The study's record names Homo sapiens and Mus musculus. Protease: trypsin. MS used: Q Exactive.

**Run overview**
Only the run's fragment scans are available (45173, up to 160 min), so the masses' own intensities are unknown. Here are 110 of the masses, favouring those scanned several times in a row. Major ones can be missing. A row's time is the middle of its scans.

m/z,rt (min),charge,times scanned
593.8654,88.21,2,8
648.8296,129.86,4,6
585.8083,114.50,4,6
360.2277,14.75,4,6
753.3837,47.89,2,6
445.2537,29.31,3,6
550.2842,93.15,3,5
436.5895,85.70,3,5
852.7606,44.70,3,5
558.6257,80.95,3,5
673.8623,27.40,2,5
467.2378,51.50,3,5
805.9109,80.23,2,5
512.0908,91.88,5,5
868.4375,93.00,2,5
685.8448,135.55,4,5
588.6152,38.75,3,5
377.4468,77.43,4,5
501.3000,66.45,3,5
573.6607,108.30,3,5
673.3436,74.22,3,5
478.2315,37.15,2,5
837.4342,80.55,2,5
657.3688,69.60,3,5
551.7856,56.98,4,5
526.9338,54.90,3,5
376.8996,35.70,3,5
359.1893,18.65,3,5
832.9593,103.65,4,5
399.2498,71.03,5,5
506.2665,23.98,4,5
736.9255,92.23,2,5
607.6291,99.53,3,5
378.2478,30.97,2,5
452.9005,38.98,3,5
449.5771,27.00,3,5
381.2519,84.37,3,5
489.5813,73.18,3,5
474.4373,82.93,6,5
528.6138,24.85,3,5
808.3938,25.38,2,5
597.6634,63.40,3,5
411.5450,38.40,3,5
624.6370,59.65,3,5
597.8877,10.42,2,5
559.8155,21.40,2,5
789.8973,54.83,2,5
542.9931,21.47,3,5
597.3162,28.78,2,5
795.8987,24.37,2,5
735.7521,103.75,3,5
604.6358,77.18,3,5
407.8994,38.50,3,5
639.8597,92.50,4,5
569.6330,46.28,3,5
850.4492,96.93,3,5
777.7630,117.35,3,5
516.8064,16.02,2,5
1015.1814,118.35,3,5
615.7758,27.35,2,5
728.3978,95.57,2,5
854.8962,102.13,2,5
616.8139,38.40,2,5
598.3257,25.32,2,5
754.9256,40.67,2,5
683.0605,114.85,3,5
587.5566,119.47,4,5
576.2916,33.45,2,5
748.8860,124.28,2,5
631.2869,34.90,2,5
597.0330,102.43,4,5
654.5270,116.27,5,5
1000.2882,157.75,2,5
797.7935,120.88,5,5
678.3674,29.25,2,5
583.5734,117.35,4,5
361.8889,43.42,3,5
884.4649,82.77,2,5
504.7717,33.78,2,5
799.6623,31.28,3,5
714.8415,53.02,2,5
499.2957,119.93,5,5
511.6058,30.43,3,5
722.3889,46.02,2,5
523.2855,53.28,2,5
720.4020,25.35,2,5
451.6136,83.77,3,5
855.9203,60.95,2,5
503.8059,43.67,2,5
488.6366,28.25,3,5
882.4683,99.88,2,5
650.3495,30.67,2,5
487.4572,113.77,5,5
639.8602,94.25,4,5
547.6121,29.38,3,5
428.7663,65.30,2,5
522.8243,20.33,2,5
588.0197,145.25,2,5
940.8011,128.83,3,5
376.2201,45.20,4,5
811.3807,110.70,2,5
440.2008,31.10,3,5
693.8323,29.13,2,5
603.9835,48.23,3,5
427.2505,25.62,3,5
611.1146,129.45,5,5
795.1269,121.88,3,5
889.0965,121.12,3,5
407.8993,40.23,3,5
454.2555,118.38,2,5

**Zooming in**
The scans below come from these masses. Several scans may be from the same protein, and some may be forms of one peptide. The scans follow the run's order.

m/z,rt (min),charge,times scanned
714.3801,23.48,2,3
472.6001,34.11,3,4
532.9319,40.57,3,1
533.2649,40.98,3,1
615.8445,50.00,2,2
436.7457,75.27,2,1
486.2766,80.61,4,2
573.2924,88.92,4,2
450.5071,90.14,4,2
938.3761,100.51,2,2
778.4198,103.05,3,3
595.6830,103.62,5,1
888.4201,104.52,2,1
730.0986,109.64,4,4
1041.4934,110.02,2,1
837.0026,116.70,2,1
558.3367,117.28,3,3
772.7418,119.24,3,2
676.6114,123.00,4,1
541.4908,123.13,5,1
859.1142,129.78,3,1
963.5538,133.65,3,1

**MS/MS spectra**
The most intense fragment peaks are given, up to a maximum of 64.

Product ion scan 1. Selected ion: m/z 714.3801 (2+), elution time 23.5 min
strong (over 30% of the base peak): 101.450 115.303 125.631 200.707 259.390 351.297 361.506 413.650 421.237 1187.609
Peak labels:
mz,ion
421.237,b4
Likeliest peptide: (-17.03)-QPVLEFSLENLR 60%
Protein: KAT8 regulatory NSL complex subunit 1 (KANSL1, Q7Z3B3), if the peptide is right

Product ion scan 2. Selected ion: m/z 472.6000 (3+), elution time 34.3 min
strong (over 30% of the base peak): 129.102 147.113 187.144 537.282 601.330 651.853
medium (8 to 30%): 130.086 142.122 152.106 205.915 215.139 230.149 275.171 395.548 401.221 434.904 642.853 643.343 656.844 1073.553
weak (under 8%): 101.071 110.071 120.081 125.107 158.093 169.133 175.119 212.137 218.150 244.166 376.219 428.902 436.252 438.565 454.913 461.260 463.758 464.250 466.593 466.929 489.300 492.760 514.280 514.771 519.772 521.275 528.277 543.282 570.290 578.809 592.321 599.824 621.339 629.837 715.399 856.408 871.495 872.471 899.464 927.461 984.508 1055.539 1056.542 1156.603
Peak labels:
mz,ion
129.102,y1-H2O
130.086,y1-NH3
147.113,y1
187.144,a2
212.137,int(TK-H2O)
215.139,b2
218.150,y2
230.149,int(TK)
275.171,y3
376.219,y4
401.221,y11^3
434.904,y12^3
436.252,y8^2
464.250,b8^2
466.593,parent-H2O^3
466.929,parent-H2O^3 M+1
489.300,y5
537.282,y10^2
592.321,y11-H2O^2
599.824,b11^2
601.330,y11^2
642.853,y12-H2O^2
643.343,y12-NH3^2
651.853,y12^2
715.399,y7
871.495,y8
1055.539,y10-H2O
1056.542,y10-H2O M+1
1073.553,y10
Likeliest peptide: LTKSDRPELTGAK 99%
Protein: Electron transfer flavoprotein subunit alpha, mitochondrial (ETFA, P13804)

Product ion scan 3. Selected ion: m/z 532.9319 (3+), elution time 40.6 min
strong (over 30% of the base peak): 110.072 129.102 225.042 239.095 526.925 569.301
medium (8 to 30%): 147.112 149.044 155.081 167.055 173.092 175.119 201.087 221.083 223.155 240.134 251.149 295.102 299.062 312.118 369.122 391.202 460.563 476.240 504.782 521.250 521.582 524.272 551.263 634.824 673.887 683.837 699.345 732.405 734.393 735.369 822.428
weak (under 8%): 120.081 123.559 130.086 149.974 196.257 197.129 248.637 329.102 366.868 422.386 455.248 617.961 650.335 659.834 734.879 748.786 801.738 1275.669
Peak labels:
mz,ion
175.119,y1
312.118,b3-NH3
391.202,y6^2
455.248,y7^2
504.782,y8^2
526.925,parent-H2O^3
569.301,y9^2
634.824,y10^2
699.345,y11^2
Likeliest peptide: QAEMEVKRESYAR 99%
Protein: UBX domain-containing protein 4 (UBXN4, Q92575)

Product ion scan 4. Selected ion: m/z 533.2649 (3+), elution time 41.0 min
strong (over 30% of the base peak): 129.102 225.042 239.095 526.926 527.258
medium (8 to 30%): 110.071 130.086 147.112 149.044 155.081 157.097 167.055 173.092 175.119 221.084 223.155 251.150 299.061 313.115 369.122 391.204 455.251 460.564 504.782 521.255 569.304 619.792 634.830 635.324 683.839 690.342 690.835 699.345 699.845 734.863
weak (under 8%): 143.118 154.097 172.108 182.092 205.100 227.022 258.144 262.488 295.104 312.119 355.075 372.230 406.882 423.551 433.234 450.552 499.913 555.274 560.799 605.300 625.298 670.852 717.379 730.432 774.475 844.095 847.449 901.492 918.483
Peak labels:
mz,ion
172.108,a2
175.119,y1
182.092,b2-H2O
312.119,b3-NH3
391.204,y6^2
423.551,y10^3
455.251,y7^2
504.782,y8^2
526.926,parent-H2O^3
527.258,parent-NH3^3
560.799,y9-NH3^2
569.304,y9^2
625.298,y5
634.830,y10^2
690.342,y11-H2O^2
690.835,y11-NH3^2
699.345,y11^2
699.845,y11^2 M+1
734.863,y12^2
Likeliest peptide: QAEMEVKRESYAR picked at isotope +1 99%
Protein: UBX domain-containing protein 4 (UBXN4, Q92575)

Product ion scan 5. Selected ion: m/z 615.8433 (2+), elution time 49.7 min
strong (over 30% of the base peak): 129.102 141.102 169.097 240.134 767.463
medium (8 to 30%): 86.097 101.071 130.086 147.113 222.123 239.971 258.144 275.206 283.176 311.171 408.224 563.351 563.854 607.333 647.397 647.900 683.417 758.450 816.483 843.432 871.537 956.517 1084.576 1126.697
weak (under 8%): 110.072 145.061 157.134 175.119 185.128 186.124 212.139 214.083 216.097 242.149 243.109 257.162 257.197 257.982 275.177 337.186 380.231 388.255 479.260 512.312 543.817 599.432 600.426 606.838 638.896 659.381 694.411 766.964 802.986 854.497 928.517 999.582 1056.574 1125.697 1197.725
Peak labels:
mz,ion
86.097,L/I immonium
101.071,Q immonium
129.102,y1-H2O
130.086,y1-NH3
145.061,b2
147.113,y1
214.083,b3-H2O
257.162,y2-H2O
258.144,y2-NH3
388.255,y3
543.817,y9^2
606.838,parent-H2O^2
607.333,parent-NH3^2
659.381,y5
758.450,y6
843.432,b8
871.537,y7
928.517,a9
956.517,b9
1056.574,a10
1084.576,b10
Likeliest peptide: GSSQLVRDIQK 99%
Protein: Delta-1-pyrroline-5-carboxylate synthase (ALDH18A1, P54886)

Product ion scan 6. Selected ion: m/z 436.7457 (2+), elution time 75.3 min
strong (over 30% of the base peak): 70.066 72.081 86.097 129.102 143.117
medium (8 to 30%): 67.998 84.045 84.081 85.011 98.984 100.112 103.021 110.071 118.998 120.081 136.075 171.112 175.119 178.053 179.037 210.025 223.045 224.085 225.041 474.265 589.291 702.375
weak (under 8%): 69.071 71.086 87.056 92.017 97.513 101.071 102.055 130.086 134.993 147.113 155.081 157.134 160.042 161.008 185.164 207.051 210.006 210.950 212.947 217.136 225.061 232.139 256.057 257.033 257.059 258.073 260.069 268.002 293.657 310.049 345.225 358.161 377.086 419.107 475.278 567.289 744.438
Peak labels: no ion series assigned
Likeliest peptide: unidentified

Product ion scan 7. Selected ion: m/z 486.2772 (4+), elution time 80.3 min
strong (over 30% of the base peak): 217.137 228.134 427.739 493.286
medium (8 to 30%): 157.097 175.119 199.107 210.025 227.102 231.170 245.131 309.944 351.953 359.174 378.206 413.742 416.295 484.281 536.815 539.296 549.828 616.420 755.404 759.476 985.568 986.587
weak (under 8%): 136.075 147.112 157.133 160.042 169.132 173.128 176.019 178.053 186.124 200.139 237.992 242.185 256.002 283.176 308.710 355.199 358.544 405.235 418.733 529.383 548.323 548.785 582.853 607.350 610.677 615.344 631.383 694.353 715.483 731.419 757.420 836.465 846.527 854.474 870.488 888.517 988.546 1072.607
Peak labels:
mz,ion
175.119,y1
200.139,y3-NH3^2
242.185,b2
308.710,y5^2
416.295,y3
529.383,y4
536.815,y9^2
548.785,b10^2
616.420,y5
715.483,y6
846.527,y7
1072.607,y9
Likeliest peptide: LKDQDKAAPEMVSLLKR 90%
Protein: Glutaryl-CoA dehydrogenase, mitochondrial (GCDH, Q92947)

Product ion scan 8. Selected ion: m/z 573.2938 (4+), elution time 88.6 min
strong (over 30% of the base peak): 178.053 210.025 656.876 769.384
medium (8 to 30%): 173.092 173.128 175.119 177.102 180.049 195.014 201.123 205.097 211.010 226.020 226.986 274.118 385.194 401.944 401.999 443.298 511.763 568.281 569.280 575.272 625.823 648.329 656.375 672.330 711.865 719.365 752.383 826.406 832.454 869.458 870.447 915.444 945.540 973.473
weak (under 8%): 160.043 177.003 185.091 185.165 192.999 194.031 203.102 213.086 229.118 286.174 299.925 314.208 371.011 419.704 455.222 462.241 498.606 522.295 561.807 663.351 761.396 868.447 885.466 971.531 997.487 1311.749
Peak labels:
mz,ion
173.092,b2
175.119,y1
286.174,b3
385.194,y7^2
575.272,y5
672.330,y6
711.865,b14^2
752.383,b15-H2O^2
761.396,b15^2
769.384,y7
868.447,y8
885.466,b18-NH3^2
997.487,y9
Likeliest peptide: TALAMGADRGIHVEVPPAEAER 90%
Protein: Electron transfer flavoprotein subunit beta (ETFB, P38117)

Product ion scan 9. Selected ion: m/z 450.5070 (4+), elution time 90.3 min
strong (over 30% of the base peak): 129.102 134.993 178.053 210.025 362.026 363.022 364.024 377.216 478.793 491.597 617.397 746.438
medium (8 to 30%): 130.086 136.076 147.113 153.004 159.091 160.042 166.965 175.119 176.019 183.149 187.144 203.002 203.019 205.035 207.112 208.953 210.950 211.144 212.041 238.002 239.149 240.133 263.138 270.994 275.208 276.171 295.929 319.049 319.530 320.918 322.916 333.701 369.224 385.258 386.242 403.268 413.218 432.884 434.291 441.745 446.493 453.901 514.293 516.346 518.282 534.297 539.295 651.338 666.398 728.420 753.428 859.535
Peak labels:
mz,ion
129.102,y1-H2O
130.086,y1-NH3
147.113,y1
159.091,W immonium
275.208,y2
319.530,y8^3
385.258,y3-H2O
386.242,y3-NH3
403.268,y3
413.218,b7-H2O^2
478.793,y8^2
516.346,y4
518.282,b9-H2O^2
539.295,b4-NH3
617.397,y5
728.420,y6-H2O
746.438,y6
859.535,y7
Likeliest peptide: QWKIEGTPLETIQKK 99%
Protein: NADH dehydrogenase [ubiquinone] 1 beta subcomplex subunit 3 (NDUFB3, O43676)

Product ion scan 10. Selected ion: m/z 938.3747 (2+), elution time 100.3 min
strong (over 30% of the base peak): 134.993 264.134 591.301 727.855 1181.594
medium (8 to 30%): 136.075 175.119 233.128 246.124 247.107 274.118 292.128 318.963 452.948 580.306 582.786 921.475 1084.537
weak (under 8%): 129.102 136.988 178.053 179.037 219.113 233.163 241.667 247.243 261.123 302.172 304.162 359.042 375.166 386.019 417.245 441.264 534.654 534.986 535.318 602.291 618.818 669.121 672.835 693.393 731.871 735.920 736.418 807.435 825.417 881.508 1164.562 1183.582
Peak labels: no ion series assigned
Likeliest peptide: unidentified

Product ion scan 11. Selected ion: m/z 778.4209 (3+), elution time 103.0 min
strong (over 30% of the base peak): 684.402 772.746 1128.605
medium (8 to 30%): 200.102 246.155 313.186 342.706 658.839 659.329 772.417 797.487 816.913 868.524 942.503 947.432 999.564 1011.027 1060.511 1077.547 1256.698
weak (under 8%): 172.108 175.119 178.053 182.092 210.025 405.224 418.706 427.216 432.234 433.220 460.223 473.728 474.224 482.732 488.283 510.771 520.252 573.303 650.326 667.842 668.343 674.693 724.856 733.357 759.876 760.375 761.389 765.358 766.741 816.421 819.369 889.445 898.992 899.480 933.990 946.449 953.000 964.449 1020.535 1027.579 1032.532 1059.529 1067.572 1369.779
Peak labels:
mz,ion
172.108,a2
175.119,y1
182.092,b2-H2O
200.102,b2
246.155,y2
313.186,b3
342.706,y6^2
418.706,b8^2
432.234,b4-H2O
433.220,b4-NH3
460.223,int(KEMA)
473.728,b9-H2O^2
474.224,b9-NH3^2
482.732,b9^2
488.283,y4
520.252,b5-NH3
658.839,b12-H2O^2
659.329,b12-NH3^2
667.842,b12^2
668.343,b12^2 M+1
684.402,y6
724.856,b13-NH3^2
733.357,b13^2
759.876,b14-H2O^2
760.375,b14-NH3^2
772.417,parent-H2O^3
772.746,parent-NH3^3
797.487,y7
816.421,b15-H2O^2
816.913,b15-NH3^2
819.369,b8-NH3
868.524,y8
898.992,y16^2
933.990,y17-NH3^2
942.503,y17^2
946.449,b9-H2O
947.432,b9-NH3
964.449,b9
999.564,y9
1011.027,y18^2
1059.529,b10-H2O
1060.511,b10-NH3
1067.572,y19^2
1077.547,b10
1128.605,y10
1256.698,y11
1369.779,y12
Likeliest peptide: QALHSGQNQLKEMAIPVLEAR 99%
Protein: Delta-1-pyrroline-5-carboxylate synthase (ALDH18A1, P54886)

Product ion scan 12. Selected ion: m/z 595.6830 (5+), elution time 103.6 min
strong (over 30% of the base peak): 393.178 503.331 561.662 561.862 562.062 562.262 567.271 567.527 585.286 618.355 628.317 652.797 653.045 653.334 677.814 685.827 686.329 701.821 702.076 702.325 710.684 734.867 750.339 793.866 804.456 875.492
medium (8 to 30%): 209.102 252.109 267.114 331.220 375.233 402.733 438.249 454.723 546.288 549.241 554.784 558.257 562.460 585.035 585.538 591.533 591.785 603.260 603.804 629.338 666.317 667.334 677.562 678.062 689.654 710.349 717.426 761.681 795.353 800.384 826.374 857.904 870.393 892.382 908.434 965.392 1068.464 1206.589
Peak labels:
mz,ion
375.233,y3
402.733,y7^2
438.249,y8^2
454.723,b9^2
503.331,y4
546.288,y10^2
561.662,y25^5
561.862,y25^5 M+1
562.062,y25^5 M+2
562.262,y25^5 M+3
603.804,y11^2
618.355,y5
653.334,y12^2
689.654,y18^3
717.426,y6
734.867,y13^2
761.681,y20^3
800.384,y14^2
804.456,y7
826.374,y22^3
875.492,y8
908.434,b9
1206.589,y11
Likeliest peptide: GIPVMGHSEGIC(+57.02)HMYVDSEASVDKVTR 99%
Protein: Delta-1-pyrroline-5-carboxylate synthase (ALDH18A1, P54886)

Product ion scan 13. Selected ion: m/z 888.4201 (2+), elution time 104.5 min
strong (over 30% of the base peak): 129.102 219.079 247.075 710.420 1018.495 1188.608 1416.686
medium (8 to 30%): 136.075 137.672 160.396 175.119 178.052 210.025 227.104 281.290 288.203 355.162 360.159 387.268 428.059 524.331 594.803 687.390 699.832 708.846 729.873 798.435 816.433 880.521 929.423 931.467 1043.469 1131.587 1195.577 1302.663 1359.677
Peak labels:
mz,ion
136.075,Y immonium
175.119,y1
219.079,a2
247.075,b2
288.203,y2
360.159,b3
387.268,y3
524.331,y4
594.803,y10^2
687.390,y5
699.832,y13-H2O^2
708.846,y13^2
798.435,y6-H2O
816.433,y6
931.467,y7
1018.495,y8
1131.587,y9
1188.608,y10
1302.663,y11
1359.677,y12
1416.686,y13
Likeliest peptide: DMLGGNGISDEYHVIR 99%
Protein: Glutaryl-CoA dehydrogenase, mitochondrial (GCDH, Q92947)

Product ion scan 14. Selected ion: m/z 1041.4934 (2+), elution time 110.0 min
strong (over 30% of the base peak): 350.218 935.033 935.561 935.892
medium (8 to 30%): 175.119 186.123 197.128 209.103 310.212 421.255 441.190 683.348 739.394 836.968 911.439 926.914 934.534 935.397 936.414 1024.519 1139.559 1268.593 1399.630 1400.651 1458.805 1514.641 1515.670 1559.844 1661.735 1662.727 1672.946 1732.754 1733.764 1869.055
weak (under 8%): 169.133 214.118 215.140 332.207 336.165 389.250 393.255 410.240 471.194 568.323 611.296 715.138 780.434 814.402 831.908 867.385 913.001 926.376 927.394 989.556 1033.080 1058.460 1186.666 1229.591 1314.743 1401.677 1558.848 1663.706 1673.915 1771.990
Peak labels:
mz,ion
175.119,y1
332.207,b3-H2O
350.218,b3
421.255,b4
441.190,y3
568.323,b5
611.296,y5
683.348,b6
739.394,y6
814.402,b7
911.439,y8
926.914,y16-NH3^2
1024.519,y9
1058.460,b9
1139.559,y10
1268.593,y11
1399.630,y12
1514.641,y13
1661.735,y14
1662.727,y14 M+1
1732.754,y15
1733.764,y15 M+1
Likeliest peptide: IVHAFDMEDLGDKAVYCR 99%
Protein: CDGSH iron-sulfur domain-containing protein 1 (CISD1, Q9NZ45)

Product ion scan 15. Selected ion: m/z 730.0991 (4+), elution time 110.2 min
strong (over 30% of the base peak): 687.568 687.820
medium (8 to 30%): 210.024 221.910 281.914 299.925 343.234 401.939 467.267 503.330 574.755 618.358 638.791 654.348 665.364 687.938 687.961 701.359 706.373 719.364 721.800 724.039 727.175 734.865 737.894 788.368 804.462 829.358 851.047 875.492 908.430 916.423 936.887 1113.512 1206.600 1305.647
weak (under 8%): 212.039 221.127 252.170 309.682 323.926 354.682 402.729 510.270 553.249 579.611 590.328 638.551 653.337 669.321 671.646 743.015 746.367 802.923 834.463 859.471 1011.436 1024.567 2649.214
Against scan 12, this peptide measures about 57.01 Da lighter. The peaks in common include that scan's y4, y5, y7, y7^2, y8, y11, y12^2 and y13^2.
Peak labels:
mz,ion
252.170,y4^2
309.682,y5^2
402.729,y7^2
503.330,y4
579.611,y15^3
618.358,y5
653.337,y12^2
687.568,y25^4
687.820,y25^4 M+1
734.865,y13^2
788.368,y21^3
804.462,y7
851.047,y23^3
875.492,y8
908.430,b9
916.423,y25^3
1113.512,y20^2
1206.600,y11
1305.647,y12
Likeliest peptide: GIPVMGHSEGICHMYVDSEASVDKVTR 99%
Protein: Delta-1-pyrroline-5-carboxylate synthase (ALDH18A1, P54886)

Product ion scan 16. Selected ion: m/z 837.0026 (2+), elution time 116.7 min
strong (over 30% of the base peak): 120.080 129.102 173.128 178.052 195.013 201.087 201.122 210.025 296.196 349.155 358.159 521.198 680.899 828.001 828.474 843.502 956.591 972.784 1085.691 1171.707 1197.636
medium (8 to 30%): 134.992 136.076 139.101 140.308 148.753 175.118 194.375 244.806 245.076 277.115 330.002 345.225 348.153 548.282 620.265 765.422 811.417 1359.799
Peak labels:
mz,ion
173.128,a2
175.118,y1
201.122,b2
296.196,b3-H2O
345.225,y3
828.001,parent-H2O^2
828.474,parent-NH3^2
843.502,y8
956.591,y9
1171.707,y11
1359.799,y13
Likeliest peptide: LSLSTSKLNSLAIGLR 90%
Protein: Delta-1-pyrroline-5-carboxylate synthase (ALDH18A1, P54886)

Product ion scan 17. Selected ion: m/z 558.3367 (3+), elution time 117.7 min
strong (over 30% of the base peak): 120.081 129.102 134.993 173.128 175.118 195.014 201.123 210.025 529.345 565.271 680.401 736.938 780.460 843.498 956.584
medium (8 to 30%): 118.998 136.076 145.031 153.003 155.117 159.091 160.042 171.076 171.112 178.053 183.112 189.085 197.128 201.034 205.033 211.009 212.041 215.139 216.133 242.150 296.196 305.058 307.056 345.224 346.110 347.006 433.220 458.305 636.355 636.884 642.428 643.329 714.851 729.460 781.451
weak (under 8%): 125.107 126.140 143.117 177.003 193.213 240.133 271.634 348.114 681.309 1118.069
Same neutral mass as scan 16, in a different charge state. Shared peaks include that scan's b2, y1, y3, y8 and y9.
Peak labels:
mz,ion
143.117,int(IG-CO)
171.076,int(ST-H2O)
171.112,int(IG)
173.128,a2
175.118,y1
183.112,b2-H2O
189.085,int(ST)
201.123,b2
216.133,int(SK)
242.150,int(AIG)
296.196,b3-H2O
345.224,y3
458.305,y4
529.345,y5
636.884,y12^2
642.428,y6
680.401,y13^2
729.460,y7
736.938,y14^2
780.460,y15^2
843.498,y8
956.584,y9
Likeliest peptide: LSLSTSKLNSLAIGLR 99%
Protein: Delta-1-pyrroline-5-carboxylate synthase (ALDH18A1, P54886)

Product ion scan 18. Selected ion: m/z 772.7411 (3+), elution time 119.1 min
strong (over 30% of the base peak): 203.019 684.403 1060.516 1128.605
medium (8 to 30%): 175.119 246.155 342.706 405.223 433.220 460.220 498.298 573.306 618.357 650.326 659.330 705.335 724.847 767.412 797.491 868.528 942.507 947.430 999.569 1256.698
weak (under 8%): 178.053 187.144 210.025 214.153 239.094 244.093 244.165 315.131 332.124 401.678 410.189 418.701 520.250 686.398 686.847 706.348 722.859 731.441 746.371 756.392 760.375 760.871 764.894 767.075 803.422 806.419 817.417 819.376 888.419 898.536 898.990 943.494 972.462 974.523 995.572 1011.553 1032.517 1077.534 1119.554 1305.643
Against scan 11, the neutral mass is about 17.04 Da lighter. Recurring here: scan 11's y6^2, y7, y8, y9, y10, y11, y16^2 and y17^2. Shifted by that mass, divided by the ion's charge: that scan's b8^2 to 410.189, b9 to 947.430, b10 to 1060.516, b12^2 to 659.330, b13^2 to 724.847.
Peak labels:
mz,ion
175.119,y1
246.155,y2
332.124,int(EMA)
342.706,y6^2
401.678,b8-NH3^2
405.223,a4
410.189,b8^2
433.220,b4
460.220,int(KEMA)
520.250,b5
650.326,b12-H2O^2
659.330,b12^2
684.403,y6
705.335,b7
724.847,b13^2
760.375,b14^2
760.871,b14^2 M+1
767.075,parent-NH3^3
767.412,parent-NH3^3 M+1
797.491,y7
819.376,b8
868.528,y8
898.990,y16^2
942.507,y17^2
947.430,b9
999.569,y9
1032.517,a10
1060.516,b10
1128.605,y10
1256.698,y11
Likeliest peptide: (-17.03)-QALHSGQNQLKEMAIPVLEAR 99%
Protein: Delta-1-pyrroline-5-carboxylate synthase (ALDH18A1, P54886)

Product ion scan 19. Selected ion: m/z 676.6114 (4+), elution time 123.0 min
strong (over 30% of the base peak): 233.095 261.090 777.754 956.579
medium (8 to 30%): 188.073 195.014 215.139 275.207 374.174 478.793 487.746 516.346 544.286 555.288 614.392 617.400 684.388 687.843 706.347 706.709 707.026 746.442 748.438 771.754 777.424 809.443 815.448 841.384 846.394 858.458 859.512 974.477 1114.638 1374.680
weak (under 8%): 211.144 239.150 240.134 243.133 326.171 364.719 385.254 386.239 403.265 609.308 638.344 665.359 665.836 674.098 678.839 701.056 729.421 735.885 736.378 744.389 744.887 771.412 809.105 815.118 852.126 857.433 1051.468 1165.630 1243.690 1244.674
Compared with scan 9, the neutral mass is about 904.42 Da heavier. Recurring here: that scan's y2, y3, y4, y5, y6 and y8^2.
Peak labels:
mz,ion
211.144,int(LP)
215.139,int(TI)
233.095,a2
243.133,int(EL)
261.090,b2
275.207,y2
326.171,int(LPD)
364.719,y6-H2O^2
374.174,b3
385.254,y3-H2O
386.239,y3-NH3
403.265,y3
478.793,y8^2
516.346,y4
617.400,y5
729.421,y6-NH3
746.442,y6
777.424,y19^3
777.754,y19^3 M+1
815.118,y20^3
815.448,y20^3 M+1
846.394,int(PDYRQW)
956.579,y8
1114.638,y10
1165.630,y19^2
1243.690,y11
Likeliest peptide: MELPDYRQWKIEGTPLETIQKK 99%
Protein: NADH dehydrogenase [ubiquinone] 1 beta subcomplex subunit 3 (NDUFB3, O43676)

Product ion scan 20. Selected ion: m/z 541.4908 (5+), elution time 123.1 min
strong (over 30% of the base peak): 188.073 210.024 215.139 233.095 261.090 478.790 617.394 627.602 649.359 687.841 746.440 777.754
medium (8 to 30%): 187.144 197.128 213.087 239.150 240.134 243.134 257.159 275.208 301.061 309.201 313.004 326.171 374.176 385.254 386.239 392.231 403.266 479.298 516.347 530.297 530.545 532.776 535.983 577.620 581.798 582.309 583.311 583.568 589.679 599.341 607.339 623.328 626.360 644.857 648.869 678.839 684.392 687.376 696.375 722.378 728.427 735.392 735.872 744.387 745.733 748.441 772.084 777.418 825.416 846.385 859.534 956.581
Same neutral mass as scan 19, in a different charge state and at about the same time. The peaks in common include that scan's y2, y3, y4, y5, y6, y8, y8^2 and y19^3.
Peak labels:
mz,ion
233.095,a2
261.090,b2
275.208,y2
309.201,y5^2
326.171,int(LPD)
374.176,b3
385.254,y3-H2O
386.239,y3-NH3
403.266,y3
478.790,y8^2
516.347,y4
599.341,int(RQWK)
617.394,y5
728.427,y6-H2O
746.440,y6
777.418,y19^3
777.754,y19^3 M+1
846.385,int(PDYRQW)
859.534,y7
956.581,y8
Likeliest peptide: MELPDYRQWKIEGTPLETIQKK 90%
Protein: NADH dehydrogenase [ubiquinone] 1 beta subcomplex subunit 3 (NDUFB3, O43676)

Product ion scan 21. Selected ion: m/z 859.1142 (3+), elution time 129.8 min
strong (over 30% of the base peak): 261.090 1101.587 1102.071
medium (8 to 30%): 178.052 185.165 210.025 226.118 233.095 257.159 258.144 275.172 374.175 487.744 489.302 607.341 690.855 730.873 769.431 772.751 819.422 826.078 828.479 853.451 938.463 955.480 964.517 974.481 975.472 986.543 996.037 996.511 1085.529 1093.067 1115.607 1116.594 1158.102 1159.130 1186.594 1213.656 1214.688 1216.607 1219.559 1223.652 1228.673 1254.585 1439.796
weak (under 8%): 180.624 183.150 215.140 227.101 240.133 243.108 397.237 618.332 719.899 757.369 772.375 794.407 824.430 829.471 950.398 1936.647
Compared with scan 19, this peptide measures about 128.10 Da lighter. Shared peaks include that scan's b2 and b3. Shifted by that mass: that scan's y3 to 275.172 (y2 here), y5 to 489.302 (y4 here), y8 to 828.479 (y7 here), y10 to 986.543 (y9 here), y11 to 1115.607 (y10 here).
Peak labels:
mz,ion
215.140,int(TI)
233.095,a2
257.159,y2-H2O
258.144,y2-NH3
261.090,b2
275.172,y2
374.175,b3
489.302,y4
730.873,b11^2
828.479,y7
853.451,parent-NH3^3
986.543,y9
1085.529,b18-H2O^2
1093.067,y18-NH3^2
1101.587,y18^2
1115.607,y10
1158.102,y19^2
1213.656,y20-H2O^2
1219.559,b9
1228.673,y11
Likeliest peptide: MELPDYRQWKIEGTPLETIQK 90%
Protein: NADH dehydrogenase [ubiquinone] 1 beta subcomplex subunit 3 (NDUFB3, O43676)

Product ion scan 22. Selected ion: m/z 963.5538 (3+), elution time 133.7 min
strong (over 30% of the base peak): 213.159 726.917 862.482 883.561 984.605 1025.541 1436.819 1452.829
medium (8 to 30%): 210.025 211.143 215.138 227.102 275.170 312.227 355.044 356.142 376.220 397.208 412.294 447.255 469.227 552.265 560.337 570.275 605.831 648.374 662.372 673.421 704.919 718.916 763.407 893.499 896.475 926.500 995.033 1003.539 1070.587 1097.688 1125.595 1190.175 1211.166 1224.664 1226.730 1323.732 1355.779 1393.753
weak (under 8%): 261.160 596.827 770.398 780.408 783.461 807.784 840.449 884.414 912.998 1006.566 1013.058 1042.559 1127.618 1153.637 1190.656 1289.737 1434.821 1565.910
Peak labels:
mz,ion
211.143,int(LP)
213.159,b2
215.138,int(LT)
227.102,int(PE)
275.170,y2
312.227,b3
356.142,int(PEE)
376.220,y3
412.294,int(KGLL)
447.255,y4
469.227,int(LPEE)
560.337,y5
570.275,int(PEELT)
596.827,b11-H2O^2
605.831,b11^2
648.374,b6
662.372,b12^2
673.421,y6
718.916,b13^2
726.917,y13^2
763.407,b7
783.461,y14^2
862.482,b8
883.561,y8
896.475,b16^2
984.605,y9
995.033,b18-NH3^2
1003.539,b18^2
1025.541,b9
1097.688,y10
1153.637,b10
1226.730,y11
1323.732,b12
1355.779,y12
1434.821,y13-H2O
1436.819,b13
1452.829,y13
1565.910,y14
Likeliest peptide: VLVAQHDVYKGLLPEELTPLILATQK 99%
Protein: Electron transfer flavoprotein subunit alpha, mitochondrial (ETFA, P13804)

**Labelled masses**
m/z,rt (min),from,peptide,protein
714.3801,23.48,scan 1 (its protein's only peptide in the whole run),(-17.03)-QPVLEFSLENLR (uncertain),"KANSL1, if the peptide is right (rests on one peptide)"
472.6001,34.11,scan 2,LTKSDRPELTGAK,ETFA
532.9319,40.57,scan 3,QAEMEVKRESYAR,UBXN4
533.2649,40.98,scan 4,QAEMEVKRESYAR picked at isotope +1,UBXN4
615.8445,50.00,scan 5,GSSQLVRDIQK,ALDH18A1
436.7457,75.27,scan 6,unassigned,-
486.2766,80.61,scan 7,LKDQDKAAPEMVSLLKR,GCDH
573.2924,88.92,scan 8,TALAMGADRGIHVEVPPAEAER,ETFB
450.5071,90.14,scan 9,QWKIEGTPLETIQKK,NDUFB3
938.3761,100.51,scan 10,unassigned,-
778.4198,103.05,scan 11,QALHSGQNQLKEMAIPVLEAR,ALDH18A1
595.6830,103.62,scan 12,GIPVMGHSEGIC(+57.02)HMYVDSEASVDKVTR,ALDH18A1
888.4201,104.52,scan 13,DMLGGNGISDEYHVIR,GCDH
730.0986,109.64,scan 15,GIPVMGHSEGICHMYVDSEASVDKVTR,ALDH18A1
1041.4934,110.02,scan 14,IVHAFDMEDLGDKAVYCR,CISD1
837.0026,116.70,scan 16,LSLSTSKLNSLAIGLR,ALDH18A1
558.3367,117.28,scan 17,LSLSTSKLNSLAIGLR,ALDH18A1
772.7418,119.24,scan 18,(-17.03)-QALHSGQNQLKEMAIPVLEAR,ALDH18A1
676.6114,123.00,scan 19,MELPDYRQWKIEGTPLETIQKK,NDUFB3
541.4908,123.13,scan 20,MELPDYRQWKIEGTPLETIQKK,NDUFB3
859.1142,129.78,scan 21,MELPDYRQWKIEGTPLETIQK,NDUFB3
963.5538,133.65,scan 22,VLVAQHDVYKGLLPEELTPLILATQK,ETFA

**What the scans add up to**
- Scans 2 and 22: 2 peptides of Electron transfer flavoprotein subunit alpha, mitochondrial (ETFA, P13804). These scans cover residues 76-101 and 204-216 of its 333 residues.
- Scans 5, 11, 12, 15, 16, 17 and 18: 4 peptides of Delta-1-pyrroline-5-carboxylate synthase (ALDH18A1, P54886). These scans cover residues 139-159, 426-441, 559-569 and 573-599 of its 795 residues.
- Scans 7 and 13: 2 peptides of Glutaryl-CoA dehydrogenase, mitochondrial (GCDH, Q92947). These scans cover residues 356-372 and 387-402 of its 438 residues.
- Scans 9, 19, 20 and 21: 3 peptides of NADH dehydrogenase [ubiquinone] 1 beta subcomplex subunit 3 (NDUFB3, O43676). These scans cover residues 14-35 of its 98 residues.